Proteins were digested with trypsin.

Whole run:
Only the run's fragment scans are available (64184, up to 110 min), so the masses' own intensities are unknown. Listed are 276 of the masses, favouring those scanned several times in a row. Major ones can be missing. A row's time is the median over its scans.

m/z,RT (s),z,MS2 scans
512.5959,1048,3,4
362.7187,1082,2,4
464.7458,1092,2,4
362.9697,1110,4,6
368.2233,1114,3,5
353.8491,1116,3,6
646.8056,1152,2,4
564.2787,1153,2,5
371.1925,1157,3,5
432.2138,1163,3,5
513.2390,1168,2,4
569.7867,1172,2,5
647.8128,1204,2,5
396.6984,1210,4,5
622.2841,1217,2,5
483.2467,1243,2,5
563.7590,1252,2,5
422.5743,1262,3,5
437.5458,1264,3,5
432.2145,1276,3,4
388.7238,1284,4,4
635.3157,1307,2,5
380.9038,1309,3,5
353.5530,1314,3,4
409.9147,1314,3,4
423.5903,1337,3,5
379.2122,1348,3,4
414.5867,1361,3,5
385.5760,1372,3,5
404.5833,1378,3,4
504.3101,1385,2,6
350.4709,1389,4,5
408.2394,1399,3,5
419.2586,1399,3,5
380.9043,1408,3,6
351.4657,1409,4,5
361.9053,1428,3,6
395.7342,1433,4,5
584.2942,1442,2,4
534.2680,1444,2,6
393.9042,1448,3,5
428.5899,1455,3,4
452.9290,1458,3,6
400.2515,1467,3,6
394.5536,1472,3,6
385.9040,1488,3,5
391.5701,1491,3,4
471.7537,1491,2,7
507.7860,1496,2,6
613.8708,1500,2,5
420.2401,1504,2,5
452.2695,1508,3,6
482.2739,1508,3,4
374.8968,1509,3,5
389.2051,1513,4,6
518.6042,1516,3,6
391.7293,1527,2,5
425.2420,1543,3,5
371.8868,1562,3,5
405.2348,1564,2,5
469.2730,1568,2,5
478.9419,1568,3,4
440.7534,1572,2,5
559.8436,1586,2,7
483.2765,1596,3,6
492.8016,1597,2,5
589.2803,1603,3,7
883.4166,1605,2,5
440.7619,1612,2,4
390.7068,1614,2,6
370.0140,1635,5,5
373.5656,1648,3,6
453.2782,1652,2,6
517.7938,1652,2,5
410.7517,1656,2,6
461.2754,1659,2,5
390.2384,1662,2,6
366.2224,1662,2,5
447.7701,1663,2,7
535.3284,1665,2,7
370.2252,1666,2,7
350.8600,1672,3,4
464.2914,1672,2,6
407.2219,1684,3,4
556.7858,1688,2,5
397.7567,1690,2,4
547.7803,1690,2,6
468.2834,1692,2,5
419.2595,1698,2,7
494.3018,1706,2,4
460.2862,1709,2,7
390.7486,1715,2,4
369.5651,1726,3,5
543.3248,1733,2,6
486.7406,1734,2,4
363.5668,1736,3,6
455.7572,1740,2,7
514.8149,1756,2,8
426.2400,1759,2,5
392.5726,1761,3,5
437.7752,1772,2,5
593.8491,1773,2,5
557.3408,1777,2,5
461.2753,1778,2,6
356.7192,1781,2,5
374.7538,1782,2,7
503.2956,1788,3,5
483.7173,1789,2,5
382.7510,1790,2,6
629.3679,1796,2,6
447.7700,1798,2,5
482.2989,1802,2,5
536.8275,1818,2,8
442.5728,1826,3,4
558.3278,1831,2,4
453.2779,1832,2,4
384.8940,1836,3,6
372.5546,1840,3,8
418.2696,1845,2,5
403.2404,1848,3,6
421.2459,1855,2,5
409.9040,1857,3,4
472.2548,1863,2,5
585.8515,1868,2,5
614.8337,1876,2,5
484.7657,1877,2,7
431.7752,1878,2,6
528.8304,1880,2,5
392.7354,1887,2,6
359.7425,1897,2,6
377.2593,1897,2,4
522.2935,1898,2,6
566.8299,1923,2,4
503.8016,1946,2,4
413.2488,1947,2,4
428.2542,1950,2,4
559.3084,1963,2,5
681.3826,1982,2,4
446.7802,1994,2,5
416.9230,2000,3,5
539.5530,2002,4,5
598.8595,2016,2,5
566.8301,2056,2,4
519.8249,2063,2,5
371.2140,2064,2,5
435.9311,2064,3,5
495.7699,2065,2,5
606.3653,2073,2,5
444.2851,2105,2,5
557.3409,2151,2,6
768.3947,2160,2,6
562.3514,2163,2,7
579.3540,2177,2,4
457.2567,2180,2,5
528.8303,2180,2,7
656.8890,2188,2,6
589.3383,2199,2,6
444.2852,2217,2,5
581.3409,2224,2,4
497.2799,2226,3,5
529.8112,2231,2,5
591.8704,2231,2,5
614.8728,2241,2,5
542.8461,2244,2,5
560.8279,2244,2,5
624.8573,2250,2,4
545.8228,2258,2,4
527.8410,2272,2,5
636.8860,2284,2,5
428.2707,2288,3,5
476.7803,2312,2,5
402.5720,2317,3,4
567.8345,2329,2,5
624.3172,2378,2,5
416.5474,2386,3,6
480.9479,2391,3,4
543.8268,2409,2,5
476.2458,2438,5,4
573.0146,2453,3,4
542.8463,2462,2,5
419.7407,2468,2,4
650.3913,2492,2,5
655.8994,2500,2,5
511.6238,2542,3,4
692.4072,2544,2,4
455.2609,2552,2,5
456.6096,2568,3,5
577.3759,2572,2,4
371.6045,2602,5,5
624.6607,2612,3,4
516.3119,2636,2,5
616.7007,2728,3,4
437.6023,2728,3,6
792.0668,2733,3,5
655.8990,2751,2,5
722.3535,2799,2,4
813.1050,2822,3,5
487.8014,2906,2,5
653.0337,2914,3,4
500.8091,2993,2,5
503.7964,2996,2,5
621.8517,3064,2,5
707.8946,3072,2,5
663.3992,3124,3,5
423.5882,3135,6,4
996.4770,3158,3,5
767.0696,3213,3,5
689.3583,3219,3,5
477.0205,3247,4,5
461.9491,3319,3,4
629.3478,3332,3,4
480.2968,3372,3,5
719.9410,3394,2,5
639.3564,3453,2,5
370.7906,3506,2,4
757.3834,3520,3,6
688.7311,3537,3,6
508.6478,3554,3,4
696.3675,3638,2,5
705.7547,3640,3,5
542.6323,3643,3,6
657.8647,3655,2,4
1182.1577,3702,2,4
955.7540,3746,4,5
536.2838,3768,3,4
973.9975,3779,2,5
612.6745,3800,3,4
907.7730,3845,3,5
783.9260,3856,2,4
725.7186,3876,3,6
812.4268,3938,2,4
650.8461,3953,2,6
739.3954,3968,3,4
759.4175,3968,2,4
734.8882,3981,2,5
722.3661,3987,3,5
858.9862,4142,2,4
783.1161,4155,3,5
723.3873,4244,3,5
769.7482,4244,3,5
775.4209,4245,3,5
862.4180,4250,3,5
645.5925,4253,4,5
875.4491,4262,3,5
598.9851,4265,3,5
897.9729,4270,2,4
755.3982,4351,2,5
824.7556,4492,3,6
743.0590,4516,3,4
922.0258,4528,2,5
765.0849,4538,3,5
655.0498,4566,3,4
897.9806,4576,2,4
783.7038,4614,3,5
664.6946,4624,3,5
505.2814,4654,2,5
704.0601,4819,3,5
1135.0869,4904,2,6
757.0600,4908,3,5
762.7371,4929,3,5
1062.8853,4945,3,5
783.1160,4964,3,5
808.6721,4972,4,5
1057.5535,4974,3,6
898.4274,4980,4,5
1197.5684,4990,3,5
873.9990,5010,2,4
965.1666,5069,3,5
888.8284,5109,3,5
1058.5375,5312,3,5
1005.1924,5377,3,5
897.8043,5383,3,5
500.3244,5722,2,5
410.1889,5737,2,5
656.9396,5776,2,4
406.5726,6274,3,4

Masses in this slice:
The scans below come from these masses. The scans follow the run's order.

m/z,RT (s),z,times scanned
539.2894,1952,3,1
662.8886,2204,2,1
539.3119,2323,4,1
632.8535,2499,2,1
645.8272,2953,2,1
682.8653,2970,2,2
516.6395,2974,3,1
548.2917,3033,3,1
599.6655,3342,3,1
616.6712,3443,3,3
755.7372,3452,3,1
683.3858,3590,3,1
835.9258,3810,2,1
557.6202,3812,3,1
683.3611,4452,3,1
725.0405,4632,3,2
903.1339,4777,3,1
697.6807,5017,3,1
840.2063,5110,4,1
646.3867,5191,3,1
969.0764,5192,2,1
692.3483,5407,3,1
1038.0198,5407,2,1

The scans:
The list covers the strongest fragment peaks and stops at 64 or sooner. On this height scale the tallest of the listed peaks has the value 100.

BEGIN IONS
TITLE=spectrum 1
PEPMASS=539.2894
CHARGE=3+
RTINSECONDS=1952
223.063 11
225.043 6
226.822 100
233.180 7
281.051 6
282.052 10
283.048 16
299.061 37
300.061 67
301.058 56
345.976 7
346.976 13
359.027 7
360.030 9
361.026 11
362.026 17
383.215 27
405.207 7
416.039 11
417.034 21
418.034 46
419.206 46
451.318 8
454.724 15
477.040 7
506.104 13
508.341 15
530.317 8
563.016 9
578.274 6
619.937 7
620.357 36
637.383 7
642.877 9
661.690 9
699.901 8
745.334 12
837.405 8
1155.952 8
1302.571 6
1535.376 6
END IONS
Assigned peaks: nothing assigned
Putative IDs: no reliable match

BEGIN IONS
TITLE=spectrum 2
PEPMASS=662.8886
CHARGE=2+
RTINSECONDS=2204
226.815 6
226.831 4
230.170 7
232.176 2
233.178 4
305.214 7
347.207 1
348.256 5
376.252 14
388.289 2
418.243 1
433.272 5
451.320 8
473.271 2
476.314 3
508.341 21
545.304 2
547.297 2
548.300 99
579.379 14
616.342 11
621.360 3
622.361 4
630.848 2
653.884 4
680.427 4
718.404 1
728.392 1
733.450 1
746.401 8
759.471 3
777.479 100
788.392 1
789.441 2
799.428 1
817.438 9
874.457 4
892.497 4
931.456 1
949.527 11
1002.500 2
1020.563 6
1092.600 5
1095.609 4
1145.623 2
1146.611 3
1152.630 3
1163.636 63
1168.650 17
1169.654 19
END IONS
Assigned peaks:
mz,ion
451.320,y1
508.341,y2
579.379,y3
680.427,y4
777.479,y5
949.527,y7
376.252,b1
433.272,b2
548.300,b3
746.401,b5
817.438,b6
874.457,b7
759.471,y5-H2O
728.392,b5-H2O
799.428,b6-H2O
348.256,a1
718.404,a5
789.441,a6
653.884,precursor-H2O++
305.214,tag ion
Putative IDs:
  [TMTpro]-AGDPTAGK[TMTpro]: 99%

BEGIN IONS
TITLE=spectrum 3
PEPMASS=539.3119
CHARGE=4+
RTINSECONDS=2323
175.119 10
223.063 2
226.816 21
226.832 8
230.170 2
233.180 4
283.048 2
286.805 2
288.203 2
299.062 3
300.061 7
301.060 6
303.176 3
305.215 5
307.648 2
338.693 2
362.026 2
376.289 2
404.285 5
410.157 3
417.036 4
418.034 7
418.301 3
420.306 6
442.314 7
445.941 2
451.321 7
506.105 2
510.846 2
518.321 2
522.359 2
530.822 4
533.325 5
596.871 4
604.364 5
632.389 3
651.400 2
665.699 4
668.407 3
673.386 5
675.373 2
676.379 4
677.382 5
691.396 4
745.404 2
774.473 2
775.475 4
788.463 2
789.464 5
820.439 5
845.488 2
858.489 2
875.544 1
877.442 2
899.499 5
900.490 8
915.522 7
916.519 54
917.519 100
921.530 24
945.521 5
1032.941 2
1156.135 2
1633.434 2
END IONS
Assigned peaks:
mz,ion
451.321,y1
442.314,y2++
510.846,y3++
596.871,y5++
632.389,y6++
404.285,b1
533.325,b2
604.364,b3
691.396,b4
820.439,b5
673.386,b4-H2O
376.289,a1
305.215,tag ion
Putative IDs:
  [TMTpro]-VEASEAADGHK[TMTpro]K[TMTpro]: 90%

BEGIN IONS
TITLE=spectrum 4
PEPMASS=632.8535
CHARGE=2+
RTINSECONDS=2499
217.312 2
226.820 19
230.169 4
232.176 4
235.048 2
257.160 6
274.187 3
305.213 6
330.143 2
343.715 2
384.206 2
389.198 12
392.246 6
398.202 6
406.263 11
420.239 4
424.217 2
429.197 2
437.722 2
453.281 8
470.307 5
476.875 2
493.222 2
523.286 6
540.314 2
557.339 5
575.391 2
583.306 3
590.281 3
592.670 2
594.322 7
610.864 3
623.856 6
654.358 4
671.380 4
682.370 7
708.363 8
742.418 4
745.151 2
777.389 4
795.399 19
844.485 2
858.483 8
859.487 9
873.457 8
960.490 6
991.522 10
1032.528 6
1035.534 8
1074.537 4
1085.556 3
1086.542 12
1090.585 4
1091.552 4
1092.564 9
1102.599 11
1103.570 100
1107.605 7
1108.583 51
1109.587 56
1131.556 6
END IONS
Assigned peaks:
mz,ion
274.187,y2
470.307,y4
557.339,y5
671.380,y6
742.418,y7
873.457,y8
392.246,b1
523.286,b2
594.322,b3
708.363,b4
795.399,b5
991.522,b7
1090.585,b8
257.160,y2-NH3
453.281,y4-NH3
540.314,y5-NH3
654.358,y6-NH3
777.389,b5-H2O
398.202,internal-NSPV
305.213,tag ion
Putative IDs:
  [TMTpro]-SMANSPVVR: 99%

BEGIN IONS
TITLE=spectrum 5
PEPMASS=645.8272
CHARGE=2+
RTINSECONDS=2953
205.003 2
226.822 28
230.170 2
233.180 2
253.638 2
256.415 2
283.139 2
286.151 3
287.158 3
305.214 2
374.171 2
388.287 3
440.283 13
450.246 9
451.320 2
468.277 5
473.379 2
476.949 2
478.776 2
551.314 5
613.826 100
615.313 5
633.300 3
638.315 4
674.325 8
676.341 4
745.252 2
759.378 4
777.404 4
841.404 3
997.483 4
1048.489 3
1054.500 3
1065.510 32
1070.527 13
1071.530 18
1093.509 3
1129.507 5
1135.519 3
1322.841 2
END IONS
Assigned peaks:
mz,ion
450.246,y4
676.341,y6
468.277,b1
615.313,b2
841.404,b4
286.151,y3-NH3
759.378,y7-CH4SO
551.314,b2-CH4SO
440.283,a1
613.826,precursor-CH4SO++
305.214,tag ion
Putative IDs:
  [TMTpro]-YM[Oxidation]PEFAGR: 90%

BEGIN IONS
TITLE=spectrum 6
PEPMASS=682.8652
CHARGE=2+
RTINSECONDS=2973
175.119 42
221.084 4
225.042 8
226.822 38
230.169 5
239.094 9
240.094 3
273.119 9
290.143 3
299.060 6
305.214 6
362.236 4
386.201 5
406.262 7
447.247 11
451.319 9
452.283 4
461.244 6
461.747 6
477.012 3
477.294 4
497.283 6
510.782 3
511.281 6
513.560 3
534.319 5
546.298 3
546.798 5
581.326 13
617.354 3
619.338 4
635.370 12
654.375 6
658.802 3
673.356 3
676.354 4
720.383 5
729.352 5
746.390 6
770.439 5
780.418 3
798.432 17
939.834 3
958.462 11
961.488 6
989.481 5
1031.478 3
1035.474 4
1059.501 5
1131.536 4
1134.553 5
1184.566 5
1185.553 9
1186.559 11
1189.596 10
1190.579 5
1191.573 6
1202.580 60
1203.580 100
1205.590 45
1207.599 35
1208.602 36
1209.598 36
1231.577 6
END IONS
Assigned peaks:
mz,ion
175.119,y1
290.143,y2
729.352,y5
958.462,y8
406.262,b1
477.294,b2
534.319,b3
635.370,b4
798.432,b5
961.488,b6
1189.596,b8
273.119,y2-NH3
386.201,y3-NH3
617.354,b4-H2O
780.418,b5-H2O
770.439,a5
673.356,precursor-H2O++
305.214,tag ion
Putative IDs:
  [TMTpro]-TAGTYYLDR via the M+1 peak: 99%

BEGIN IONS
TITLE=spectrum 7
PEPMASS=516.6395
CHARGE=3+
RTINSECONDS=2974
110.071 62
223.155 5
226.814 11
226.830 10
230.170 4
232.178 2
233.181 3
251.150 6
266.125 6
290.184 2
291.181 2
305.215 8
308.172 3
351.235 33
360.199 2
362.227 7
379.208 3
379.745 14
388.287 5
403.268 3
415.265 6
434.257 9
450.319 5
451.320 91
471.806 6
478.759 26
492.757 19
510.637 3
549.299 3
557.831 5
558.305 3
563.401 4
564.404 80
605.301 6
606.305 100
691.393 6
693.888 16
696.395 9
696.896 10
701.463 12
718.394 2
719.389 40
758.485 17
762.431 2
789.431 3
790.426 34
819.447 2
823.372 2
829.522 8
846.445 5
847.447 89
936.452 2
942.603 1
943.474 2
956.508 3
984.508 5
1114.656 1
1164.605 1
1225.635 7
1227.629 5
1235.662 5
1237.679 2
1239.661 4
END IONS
Assigned peaks:
mz,ion
451.320,y1
564.404,y2
701.463,y3
351.235,y3++
758.485,y4
379.745,y4++
829.522,y5
415.265,y5++
942.603,y6
471.806,y6++
1114.656,y8
557.831,y8++
434.257,b1
606.305,b3
719.389,b4
790.426,b5
847.447,b6
984.508,b7
492.757,b7++
549.299,b8++
691.393,a4
762.431,a5
956.508,a7
510.637,precursor-H2O+++
223.155,internal-HL-CO
251.150,internal-HL
266.125,internal-AGH
308.172,internal-GHL
379.208,internal-IAGH
110.071,imm(H)
305.215,tag ion
Putative IDs:
  [TMTpro]-EGDIAGHLK[TMTpro]: 99%

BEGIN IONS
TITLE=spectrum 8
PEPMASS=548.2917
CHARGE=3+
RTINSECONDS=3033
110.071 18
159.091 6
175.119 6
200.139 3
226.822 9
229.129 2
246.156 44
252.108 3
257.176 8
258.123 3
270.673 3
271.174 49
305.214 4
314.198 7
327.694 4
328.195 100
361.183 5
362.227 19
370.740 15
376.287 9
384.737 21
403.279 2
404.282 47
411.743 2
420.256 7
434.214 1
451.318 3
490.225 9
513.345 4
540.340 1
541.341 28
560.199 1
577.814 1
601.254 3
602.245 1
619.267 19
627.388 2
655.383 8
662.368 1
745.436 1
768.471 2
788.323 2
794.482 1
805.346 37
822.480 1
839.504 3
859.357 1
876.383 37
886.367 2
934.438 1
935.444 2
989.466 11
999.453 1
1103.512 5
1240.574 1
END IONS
Assigned peaks:
mz,ion
175.119,y1
246.156,y2
404.282,b1
541.341,b2
271.174,b2++
655.383,b3
328.195,b3++
768.471,b4
384.737,b4++
839.504,b5
420.256,b5++
577.814,b7++
229.129,y2-NH3
601.254,y5-NH3
822.480,b5-NH3
411.743,b5-NH3++
376.287,a1
513.345,a2
627.388,a3
252.108,internal-HN
258.123,internal-AW
110.071,imm(H)
159.091,imm(W)
305.214,tag ion
Putative IDs:
  [TMTpro]-VHNLAWEENAR: 99%

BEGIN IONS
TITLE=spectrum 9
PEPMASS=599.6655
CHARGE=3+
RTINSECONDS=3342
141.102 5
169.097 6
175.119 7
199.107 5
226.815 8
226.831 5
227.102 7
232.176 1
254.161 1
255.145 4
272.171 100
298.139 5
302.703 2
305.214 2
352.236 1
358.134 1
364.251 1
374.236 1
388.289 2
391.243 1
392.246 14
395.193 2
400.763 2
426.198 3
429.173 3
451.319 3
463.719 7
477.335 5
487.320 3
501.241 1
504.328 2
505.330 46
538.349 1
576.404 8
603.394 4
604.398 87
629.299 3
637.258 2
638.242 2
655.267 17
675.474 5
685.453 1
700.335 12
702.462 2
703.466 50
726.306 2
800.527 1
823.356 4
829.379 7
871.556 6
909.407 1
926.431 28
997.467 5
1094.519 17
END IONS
Assigned peaks:
mz,ion
175.119,y1
272.171,y2
501.241,y4
629.299,y5
700.335,y6
829.379,y7
926.431,y8
463.719,y8++
997.467,y9
1094.519,y10
392.246,b1
505.330,b2
604.398,b3
703.466,b4
871.556,b6
254.161,y2-H2O
255.145,y2-NH3
909.407,y8-NH3
487.320,b2-H2O
685.453,b4-H2O
364.251,a1
477.335,a2
576.404,a3
675.474,a4
141.102,internal-PA-CO
169.097,internal-PA
199.107,internal-PE-CO
227.102,internal-PE
298.139,internal-APE
358.134,internal-QND
395.193,internal-PAPE
426.198,internal-PEAQ
429.173,internal-AQND
655.267,internal-PEAQND
305.214,tag ion
Putative IDs:
  [TMTpro]-SIVVPAPEAQNDPR: 99%

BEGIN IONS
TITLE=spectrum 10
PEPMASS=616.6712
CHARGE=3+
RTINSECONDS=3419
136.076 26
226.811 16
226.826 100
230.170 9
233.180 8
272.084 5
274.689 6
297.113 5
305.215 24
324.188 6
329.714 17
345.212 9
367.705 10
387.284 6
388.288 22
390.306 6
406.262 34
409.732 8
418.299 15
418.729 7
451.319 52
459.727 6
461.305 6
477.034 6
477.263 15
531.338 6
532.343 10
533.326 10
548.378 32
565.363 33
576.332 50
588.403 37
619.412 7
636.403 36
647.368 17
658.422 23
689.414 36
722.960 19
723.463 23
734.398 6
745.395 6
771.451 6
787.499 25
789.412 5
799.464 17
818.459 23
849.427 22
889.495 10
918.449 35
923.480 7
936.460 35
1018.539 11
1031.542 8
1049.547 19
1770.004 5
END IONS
Assigned peaks:
mz,ion
451.319,y1
565.363,y2
636.403,y3
799.464,y4
418.299,b1
533.326,b2
647.368,b3
734.398,b4
849.427,b5
936.460,b6
1049.547,b7
918.449,b6-H2O
1031.542,b7-H2O
390.306,a1
136.076,imm(Y)
305.215,tag ion
Putative IDs:
  [TMTpro]-IN[Deamidated]NSDSLYANK[TMTpro]: 55%
  [TMTpro]-INN[Deamidated]SDSLYANK[TMTpro]: 45%

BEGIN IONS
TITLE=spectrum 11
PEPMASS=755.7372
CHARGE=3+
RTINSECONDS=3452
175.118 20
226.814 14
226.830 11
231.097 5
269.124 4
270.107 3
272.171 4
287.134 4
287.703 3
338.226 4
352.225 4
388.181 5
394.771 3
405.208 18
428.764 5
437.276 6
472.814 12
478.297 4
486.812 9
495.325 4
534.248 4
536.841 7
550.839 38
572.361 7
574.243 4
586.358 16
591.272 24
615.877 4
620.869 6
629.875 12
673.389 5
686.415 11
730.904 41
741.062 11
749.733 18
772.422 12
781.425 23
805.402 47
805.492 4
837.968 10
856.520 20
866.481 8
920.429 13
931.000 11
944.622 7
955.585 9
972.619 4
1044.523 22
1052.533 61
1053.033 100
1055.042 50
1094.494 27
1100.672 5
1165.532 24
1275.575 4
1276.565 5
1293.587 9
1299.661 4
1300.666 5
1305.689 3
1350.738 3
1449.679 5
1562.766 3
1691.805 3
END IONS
Assigned peaks:
mz,ion
175.118,y1
405.208,y3
534.248,y4
591.272,y5
805.402,y7
920.429,y8
1094.494,y10
1165.532,y11
1293.587,y12
1449.679,y14
1562.766,y15
1691.805,y16
287.703,b2++
352.225,b3++
437.276,b5++
972.619,b6
486.812,b6++
1100.672,b7
550.839,b7++
586.358,b8++
629.875,b9++
673.389,b10++
730.904,b11++
781.425,b12++
837.968,b13++
866.481,b14++
931.000,b15++
287.134,y2-NH3
388.181,y3-NH3
574.243,y5-NH3
1275.575,y12-H2O
1276.565,y12-NH3
686.415,b3-NH3
856.520,b5-NH3
428.764,b5-NH3++
955.585,b6-NH3
478.297,b6-NH3++
620.869,b9-H2O++
772.422,b12-H2O++
944.622,a6
749.733,precursor-H2O+++
231.097,internal-ET
Putative IDs:
  [TMTpro]-LRELGVQASSDTIGETER: 99%

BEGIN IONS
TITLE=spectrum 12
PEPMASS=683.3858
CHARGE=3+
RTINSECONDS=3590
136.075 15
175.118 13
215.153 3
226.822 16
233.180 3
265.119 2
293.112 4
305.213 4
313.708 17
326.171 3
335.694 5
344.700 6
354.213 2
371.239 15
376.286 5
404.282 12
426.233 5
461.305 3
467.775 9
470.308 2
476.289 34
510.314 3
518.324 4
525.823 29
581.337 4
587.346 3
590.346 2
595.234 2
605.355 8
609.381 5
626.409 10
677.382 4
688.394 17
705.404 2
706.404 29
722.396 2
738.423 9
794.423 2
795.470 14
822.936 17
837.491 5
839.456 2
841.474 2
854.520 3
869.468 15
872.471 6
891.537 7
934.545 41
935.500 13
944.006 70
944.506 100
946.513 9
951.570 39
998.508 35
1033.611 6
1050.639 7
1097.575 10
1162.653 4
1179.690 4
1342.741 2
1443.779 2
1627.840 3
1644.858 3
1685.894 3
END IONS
Assigned peaks:
mz,ion
175.118,y1
371.239,y3
626.409,y5
313.708,y5++
854.520,y7
951.570,y8
476.289,y8++
1050.639,y9
525.823,y9++
1179.690,y10
590.346,y10++
1342.741,y11
1443.779,y12
722.396,y12++
794.423,y14++
1644.858,y15
822.936,y15++
404.282,b1
461.305,b2
518.324,b3
605.355,b4
706.404,b5
869.468,b6
998.508,b7
1097.575,b8
839.456,b13++
354.213,y3-NH3
510.314,y4-NH3
609.381,y5-NH3
738.423,y6-NH3
837.491,y7-NH3
934.545,y8-NH3
467.775,y8-NH3++
1033.611,y9-NH3
1162.653,y10-NH3
581.337,y10-H2O++
1627.840,y15-NH3
587.346,b4-H2O
688.394,b5-H2O
376.286,a1
841.474,a6
677.382,precursor-H2O+++
265.119,internal-TY
293.112,internal-YQ[Deamidated]
326.171,internal-Q[Deamidated]VP
136.075,imm(Y)
305.213,tag ion
Putative IDs:
  [TMTpro]-VGGSTYQ[Deamidated]VPVEVRPVR: 99%

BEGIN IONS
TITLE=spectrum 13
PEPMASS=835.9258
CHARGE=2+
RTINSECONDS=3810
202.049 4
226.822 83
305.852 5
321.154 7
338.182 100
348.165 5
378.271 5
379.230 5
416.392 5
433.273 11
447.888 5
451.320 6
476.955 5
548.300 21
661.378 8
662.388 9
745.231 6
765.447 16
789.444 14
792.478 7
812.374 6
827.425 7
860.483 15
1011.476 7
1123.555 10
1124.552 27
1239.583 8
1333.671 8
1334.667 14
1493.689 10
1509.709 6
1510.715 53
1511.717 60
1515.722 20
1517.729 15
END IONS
Assigned peaks:
mz,ion
338.182,y2
1123.555,y9
433.273,b1
548.300,b2
661.378,b3
789.444,b4
860.483,b5
1333.671,b9
321.154,y2-NH3
Putative IDs:
  [TMTpro]-QDIQAWTADYR: 99%

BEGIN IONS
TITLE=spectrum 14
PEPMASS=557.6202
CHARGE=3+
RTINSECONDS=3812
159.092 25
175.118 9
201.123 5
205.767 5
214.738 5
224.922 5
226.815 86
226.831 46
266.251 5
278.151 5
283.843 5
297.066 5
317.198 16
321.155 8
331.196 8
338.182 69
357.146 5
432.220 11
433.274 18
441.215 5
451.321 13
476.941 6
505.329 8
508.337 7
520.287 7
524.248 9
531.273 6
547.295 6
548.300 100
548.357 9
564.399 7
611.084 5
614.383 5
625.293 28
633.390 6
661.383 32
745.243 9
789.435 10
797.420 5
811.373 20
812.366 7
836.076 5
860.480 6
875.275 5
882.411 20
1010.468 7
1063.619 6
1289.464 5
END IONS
The same neutral mass as scan 13, at another charge and at about the same time. Recurring here: scan 13's b1, b2, b3, b4, b5 and y2.
Assigned peaks:
mz,ion
175.118,y1
338.182,y2
524.248,y4
625.293,y5
811.373,y6
882.411,y7
1010.468,y8
433.274,b1
548.300,b2
661.383,b3
789.435,b4
860.480,b5
321.155,y2-NH3
531.273,b2-NH3
633.390,a3
159.092,imm(W)
Putative IDs:
  [TMTpro]-QDIQAWTADYR: 99%

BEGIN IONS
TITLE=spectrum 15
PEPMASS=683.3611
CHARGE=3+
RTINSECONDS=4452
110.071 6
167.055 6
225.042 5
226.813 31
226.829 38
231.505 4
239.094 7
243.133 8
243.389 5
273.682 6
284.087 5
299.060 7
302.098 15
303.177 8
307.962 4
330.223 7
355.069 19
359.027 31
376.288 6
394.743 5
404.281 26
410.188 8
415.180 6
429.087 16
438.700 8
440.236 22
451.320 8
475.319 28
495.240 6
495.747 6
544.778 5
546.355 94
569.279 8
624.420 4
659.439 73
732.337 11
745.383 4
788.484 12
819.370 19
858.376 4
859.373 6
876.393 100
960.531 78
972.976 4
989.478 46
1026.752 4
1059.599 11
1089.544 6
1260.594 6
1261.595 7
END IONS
Assigned peaks:
mz,ion
303.177,y3
440.236,y4
569.279,y5
732.337,y6
819.370,y7
410.188,y7++
876.393,y8
438.700,y8++
989.478,y9
495.240,y9++
544.778,y10++
1260.594,y12
404.281,b1
475.319,b2
546.355,b3
659.439,b4
788.484,b5
960.531,b7
1059.599,b8
858.376,y8-H2O
859.373,y8-NH3
376.288,a1
243.133,internal-LE
284.087,internal-EGD-H2O
302.098,internal-EGD
415.180,internal-LEGD
110.071,imm(H)
1261.595,y12 isotope
Putative IDs:
  [TMTpro]-VAALEGDVLGSYQ[Deamidated]HGAR: 99%

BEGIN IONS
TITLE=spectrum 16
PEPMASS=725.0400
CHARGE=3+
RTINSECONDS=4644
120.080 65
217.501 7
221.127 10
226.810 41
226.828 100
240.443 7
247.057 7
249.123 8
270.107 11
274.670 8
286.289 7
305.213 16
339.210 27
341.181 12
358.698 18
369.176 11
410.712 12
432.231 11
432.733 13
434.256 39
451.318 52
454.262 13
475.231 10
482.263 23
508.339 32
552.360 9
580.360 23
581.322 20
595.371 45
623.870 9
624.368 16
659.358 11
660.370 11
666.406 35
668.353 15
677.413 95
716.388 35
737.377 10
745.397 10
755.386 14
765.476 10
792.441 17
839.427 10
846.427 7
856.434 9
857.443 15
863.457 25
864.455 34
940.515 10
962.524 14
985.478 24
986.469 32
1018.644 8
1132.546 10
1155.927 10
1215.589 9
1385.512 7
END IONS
Assigned peaks:
mz,ion
451.318,y1
580.360,y2
677.413,y3
339.210,y3++
792.441,y4
581.322,b2
668.353,b3
755.386,b4
856.434,b5
985.478,b6
1132.546,b7
737.377,b4-H2O
1215.589,b8-H2O
120.080,imm(F)
305.213,tag ion
857.443,b5 isotope
Putative IDs:
  [TMTpro]-FESSTEFTFDPEK[TMTpro] via the M+1 peak: 98%

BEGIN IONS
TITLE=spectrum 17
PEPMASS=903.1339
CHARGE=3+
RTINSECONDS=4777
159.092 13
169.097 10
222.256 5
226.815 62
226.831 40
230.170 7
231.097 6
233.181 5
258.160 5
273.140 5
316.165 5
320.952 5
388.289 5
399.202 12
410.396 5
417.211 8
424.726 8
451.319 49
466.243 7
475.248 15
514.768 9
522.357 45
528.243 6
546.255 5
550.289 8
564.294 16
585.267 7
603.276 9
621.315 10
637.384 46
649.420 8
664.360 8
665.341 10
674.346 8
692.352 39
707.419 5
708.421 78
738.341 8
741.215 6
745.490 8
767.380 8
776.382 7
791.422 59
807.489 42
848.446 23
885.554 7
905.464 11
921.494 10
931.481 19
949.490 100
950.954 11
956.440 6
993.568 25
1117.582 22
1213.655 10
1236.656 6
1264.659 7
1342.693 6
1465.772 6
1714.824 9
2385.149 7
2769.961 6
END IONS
Assigned peaks:
mz,ion
451.319,y1
522.357,y2
637.384,y3
708.421,y4
807.489,y5
993.568,y6
1213.655,y8
1342.693,y9
564.294,b3
621.315,b4
692.352,b5
791.422,b6
848.446,b7
949.490,b8
1117.582,b10
1264.659,b11
1714.824,b15
674.346,b5-H2O
931.481,b8-H2O
664.360,a5
921.494,a8
1236.656,a11
169.097,internal-PA
231.097,internal-TE
316.165,internal-PAF
417.211,internal-TPAF
546.255,internal-PAFTE
603.276,internal-PAFTEG
159.092,imm(W)
Putative IDs:
  [TMTpro]-GSDGAVGTPAFTEGYWVADAK[TMTpro]: 99%

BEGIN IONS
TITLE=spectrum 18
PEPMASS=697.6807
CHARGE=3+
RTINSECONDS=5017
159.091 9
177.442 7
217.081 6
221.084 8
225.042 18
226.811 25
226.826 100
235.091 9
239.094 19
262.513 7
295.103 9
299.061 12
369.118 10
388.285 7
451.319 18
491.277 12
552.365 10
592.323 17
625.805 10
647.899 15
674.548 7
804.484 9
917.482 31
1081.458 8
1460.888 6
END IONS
Assigned peaks:
mz,ion
235.091,y2
491.277,b2
592.323,b3
917.482,b6
217.081,y2-H2O
159.091,imm(W)
Putative IDs:
  [TMTpro]-GETPIDWM[Oxidation]PVLPAESE: 90%

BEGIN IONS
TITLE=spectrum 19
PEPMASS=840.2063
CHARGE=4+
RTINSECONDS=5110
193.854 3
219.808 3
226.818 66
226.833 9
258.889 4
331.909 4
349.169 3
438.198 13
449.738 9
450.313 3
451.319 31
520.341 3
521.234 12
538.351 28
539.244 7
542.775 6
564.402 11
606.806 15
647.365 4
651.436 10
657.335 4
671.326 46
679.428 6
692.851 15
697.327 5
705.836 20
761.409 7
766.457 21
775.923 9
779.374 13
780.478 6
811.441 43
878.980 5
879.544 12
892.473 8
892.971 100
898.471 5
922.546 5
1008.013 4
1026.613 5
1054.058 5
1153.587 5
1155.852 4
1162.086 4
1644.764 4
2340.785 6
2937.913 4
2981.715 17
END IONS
Assigned peaks:
mz,ion
451.319,y1
538.351,y2
651.436,y3
780.478,y4
922.546,y6
775.923,b10++
811.441,b11++
892.971,b12++
1054.058,b15++
1162.086,b17++
520.341,y2-H2O
1153.587,b17-NH3++
438.198,internal-PPQD
539.244,internal-PPQDT
Putative IDs:
  [TMTpro]-FIEEVRTEELAYPPQDTLAAELSK[TMTpro]: 90%

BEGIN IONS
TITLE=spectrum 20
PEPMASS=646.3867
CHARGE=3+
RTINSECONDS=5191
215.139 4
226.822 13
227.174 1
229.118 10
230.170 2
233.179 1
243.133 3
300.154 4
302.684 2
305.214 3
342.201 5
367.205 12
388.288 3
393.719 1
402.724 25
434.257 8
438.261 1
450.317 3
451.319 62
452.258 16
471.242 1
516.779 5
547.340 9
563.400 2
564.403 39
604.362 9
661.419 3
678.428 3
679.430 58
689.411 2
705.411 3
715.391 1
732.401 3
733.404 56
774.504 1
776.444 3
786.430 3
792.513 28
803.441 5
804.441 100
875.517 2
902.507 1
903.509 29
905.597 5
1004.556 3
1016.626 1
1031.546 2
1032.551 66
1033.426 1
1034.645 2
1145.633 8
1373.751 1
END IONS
Assigned peaks:
mz,ion
451.319,y1
564.403,y2
679.430,y3
792.513,y4
905.597,y5
1034.645,y6
434.257,b1
547.340,b2
604.362,b3
733.404,b4
804.441,b5
903.509,b6
1032.551,b7
1145.633,b8
1373.751,b10
661.419,y3-H2O
774.504,y4-H2O
1016.626,y6-H2O
715.391,b4-H2O
786.430,b5-H2O
705.411,a4
776.444,a5
875.517,a6
1004.556,a7
215.139,internal-EI-CO
227.174,internal-II
229.118,internal-VE
243.133,internal-EI
300.154,internal-LGE
342.201,internal-VEI
471.242,internal-EIID
305.214,tag ion
Putative IDs:
  [TMTpro]-ELGEAVEIIDLK[TMTpro]: 99%

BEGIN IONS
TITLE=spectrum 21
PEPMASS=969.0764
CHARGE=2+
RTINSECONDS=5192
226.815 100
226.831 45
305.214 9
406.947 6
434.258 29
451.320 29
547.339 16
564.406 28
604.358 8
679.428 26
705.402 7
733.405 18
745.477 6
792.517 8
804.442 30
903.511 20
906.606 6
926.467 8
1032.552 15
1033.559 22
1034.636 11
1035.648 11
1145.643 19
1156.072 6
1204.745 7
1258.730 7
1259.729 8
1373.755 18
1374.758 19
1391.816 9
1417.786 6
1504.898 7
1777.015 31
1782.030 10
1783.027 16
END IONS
The same neutral mass as scan 20, at another charge and at about the same time. The peaks in common include that scan's b7, b8, b10, y1, y2, y3, y4 and y6.
Assigned peaks:
mz,ion
451.320,y1
564.406,y2
679.428,y3
792.517,y4
1034.636,y6
1204.745,y8
434.258,b1
547.339,b2
604.358,b3
733.405,b4
804.442,b5
903.511,b6
1032.552,b7
1145.643,b8
1258.730,b9
1373.755,b10
305.214,tag ion
1035.648,y6 isotope
1259.729,b9 isotope
1374.758,b10 isotope
Putative IDs:
  [TMTpro]-ELGEAVEIIDLK[TMTpro]: 99%

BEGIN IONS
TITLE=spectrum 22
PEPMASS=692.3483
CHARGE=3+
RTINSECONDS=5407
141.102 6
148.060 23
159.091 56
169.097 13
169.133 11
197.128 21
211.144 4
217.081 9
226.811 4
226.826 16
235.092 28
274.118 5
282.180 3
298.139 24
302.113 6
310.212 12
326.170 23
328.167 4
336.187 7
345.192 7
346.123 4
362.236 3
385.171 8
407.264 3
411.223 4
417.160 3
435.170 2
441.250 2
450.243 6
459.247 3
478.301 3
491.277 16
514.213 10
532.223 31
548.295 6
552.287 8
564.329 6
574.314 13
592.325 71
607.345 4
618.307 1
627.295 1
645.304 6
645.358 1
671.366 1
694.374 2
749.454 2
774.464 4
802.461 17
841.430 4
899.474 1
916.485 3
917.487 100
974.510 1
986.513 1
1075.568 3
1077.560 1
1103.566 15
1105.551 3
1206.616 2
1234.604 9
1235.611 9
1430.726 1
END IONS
Relative to scan 18, this peptide measures about 16.00 Da lighter. The peaks in common include scan 18's b2, b3, b6 and y2.
Assigned peaks:
mz,ion
148.060,y1
235.092,y2
435.170,y4
532.223,y5
645.304,y6
841.430,y8
362.236,b1
491.277,b2
592.325,b3
802.461,b5
917.487,b6
1103.566,b7
1234.604,b8
1430.726,b10
217.081,y2-H2O
346.123,y3-H2O
417.160,y4-H2O
514.213,y5-H2O
627.295,y6-H2O
574.314,b3-H2O
671.366,b4-H2O
899.474,b6-H2O
564.329,a3
774.464,a5
1075.568,a7
1206.616,a8
141.102,internal-PA-CO
169.097,internal-PA
169.133,internal-PV-CO
197.128,internal-PV
211.144,internal-PI
274.118,internal-DW-CO
282.180,internal-LPA
298.139,internal-PAE
302.113,internal-DW
310.212,internal-PVL
326.170,internal-PID
328.167,internal-MPV
385.171,internal-PAES
407.264,internal-PVLP
411.223,internal-LPAE
441.250,internal-MPVL
478.301,internal-PVLPA
607.345,internal-PVLPAE
159.091,imm(W)
1235.611,b8 isotope
Putative IDs:
  [TMTpro]-GETPIDWMPVLPAESE: 99%

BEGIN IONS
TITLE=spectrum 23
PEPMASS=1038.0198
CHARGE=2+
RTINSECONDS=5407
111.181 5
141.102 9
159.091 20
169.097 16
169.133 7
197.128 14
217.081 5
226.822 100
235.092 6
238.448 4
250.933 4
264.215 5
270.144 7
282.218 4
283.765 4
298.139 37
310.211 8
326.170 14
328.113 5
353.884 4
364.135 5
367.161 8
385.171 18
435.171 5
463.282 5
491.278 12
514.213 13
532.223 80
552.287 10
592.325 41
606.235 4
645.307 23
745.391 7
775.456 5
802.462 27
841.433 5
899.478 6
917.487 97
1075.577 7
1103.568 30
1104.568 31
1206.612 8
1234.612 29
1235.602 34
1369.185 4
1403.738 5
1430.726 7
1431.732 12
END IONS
Same neutral mass as scan 22, in a different charge state and at about the same time. The peaks in common include scan 22's b7, b8, b10, y2, y4, y5, y6 and y8.
Assigned peaks:
mz,ion
235.092,y2
364.135,y3
435.171,y4
532.223,y5
645.307,y6
841.433,y8
491.278,b2
592.325,b3
802.462,b5
917.487,b6
1103.568,b7
1234.612,b8
1430.726,b10
217.081,y2-H2O
514.213,y5-H2O
899.478,b6-H2O
463.282,a2
1075.577,a7
1206.612,a8
141.102,internal-PA-CO
169.097,internal-PA
169.133,internal-PV-CO
197.128,internal-PV
298.139,internal-PAE
310.211,internal-PVL
326.170,internal-PID
385.171,internal-PAES
159.091,imm(W)
1104.568,b7 isotope
1431.732,b10 isotope
Putative IDs:
  [TMTpro]-GETPIDWMPVLPAESE: 99%

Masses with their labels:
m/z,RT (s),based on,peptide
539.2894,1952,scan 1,unknown
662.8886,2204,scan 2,[TMTpro]-AGDPTAGK[TMTpro]
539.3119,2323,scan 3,[TMTpro]-VEASEAADGHK[TMTpro]K[TMTpro]
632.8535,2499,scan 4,[TMTpro]-SMANSPVVR
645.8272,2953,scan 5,[TMTpro]-YM[Oxidation]PEFAGR
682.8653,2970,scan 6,[TMTpro]-TAGTYYLDR via the M+1 peak
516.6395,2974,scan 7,[TMTpro]-EGDIAGHLK[TMTpro]
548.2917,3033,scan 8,[TMTpro]-VHNLAWEENAR
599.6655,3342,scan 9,[TMTpro]-SIVVPAPEAQNDPR
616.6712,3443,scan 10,[TMTpro]-IN[Deamidated]NSDSLYANK[TMTpro] (site uncertain)
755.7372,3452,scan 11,[TMTpro]-LRELGVQASSDTIGETER
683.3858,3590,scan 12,[TMTpro]-VGGSTYQ[Deamidated]VPVEVRPVR
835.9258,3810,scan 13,[TMTpro]-QDIQAWTADYR
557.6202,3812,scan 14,[TMTpro]-QDIQAWTADYR
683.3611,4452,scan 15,[TMTpro]-VAALEGDVLGSYQ[Deamidated]HGAR
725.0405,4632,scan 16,[TMTpro]-FESSTEFTFDPEK[TMTpro] via the M+1 peak
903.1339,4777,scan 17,[TMTpro]-GSDGAVGTPAFTEGYWVADAK[TMTpro]
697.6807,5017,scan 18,[TMTpro]-GETPIDWM[Oxidation]PVLPAESE
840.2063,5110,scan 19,[TMTpro]-FIEEVRTEELAYPPQDTLAAELSK[TMTpro]
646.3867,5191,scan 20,[TMTpro]-ELGEAVEIIDLK[TMTpro]
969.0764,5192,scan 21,[TMTpro]-ELGEAVEIIDLK[TMTpro]
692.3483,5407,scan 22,[TMTpro]-GETPIDWMPVLPAESE
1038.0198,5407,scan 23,[TMTpro]-GETPIDWMPVLPAESE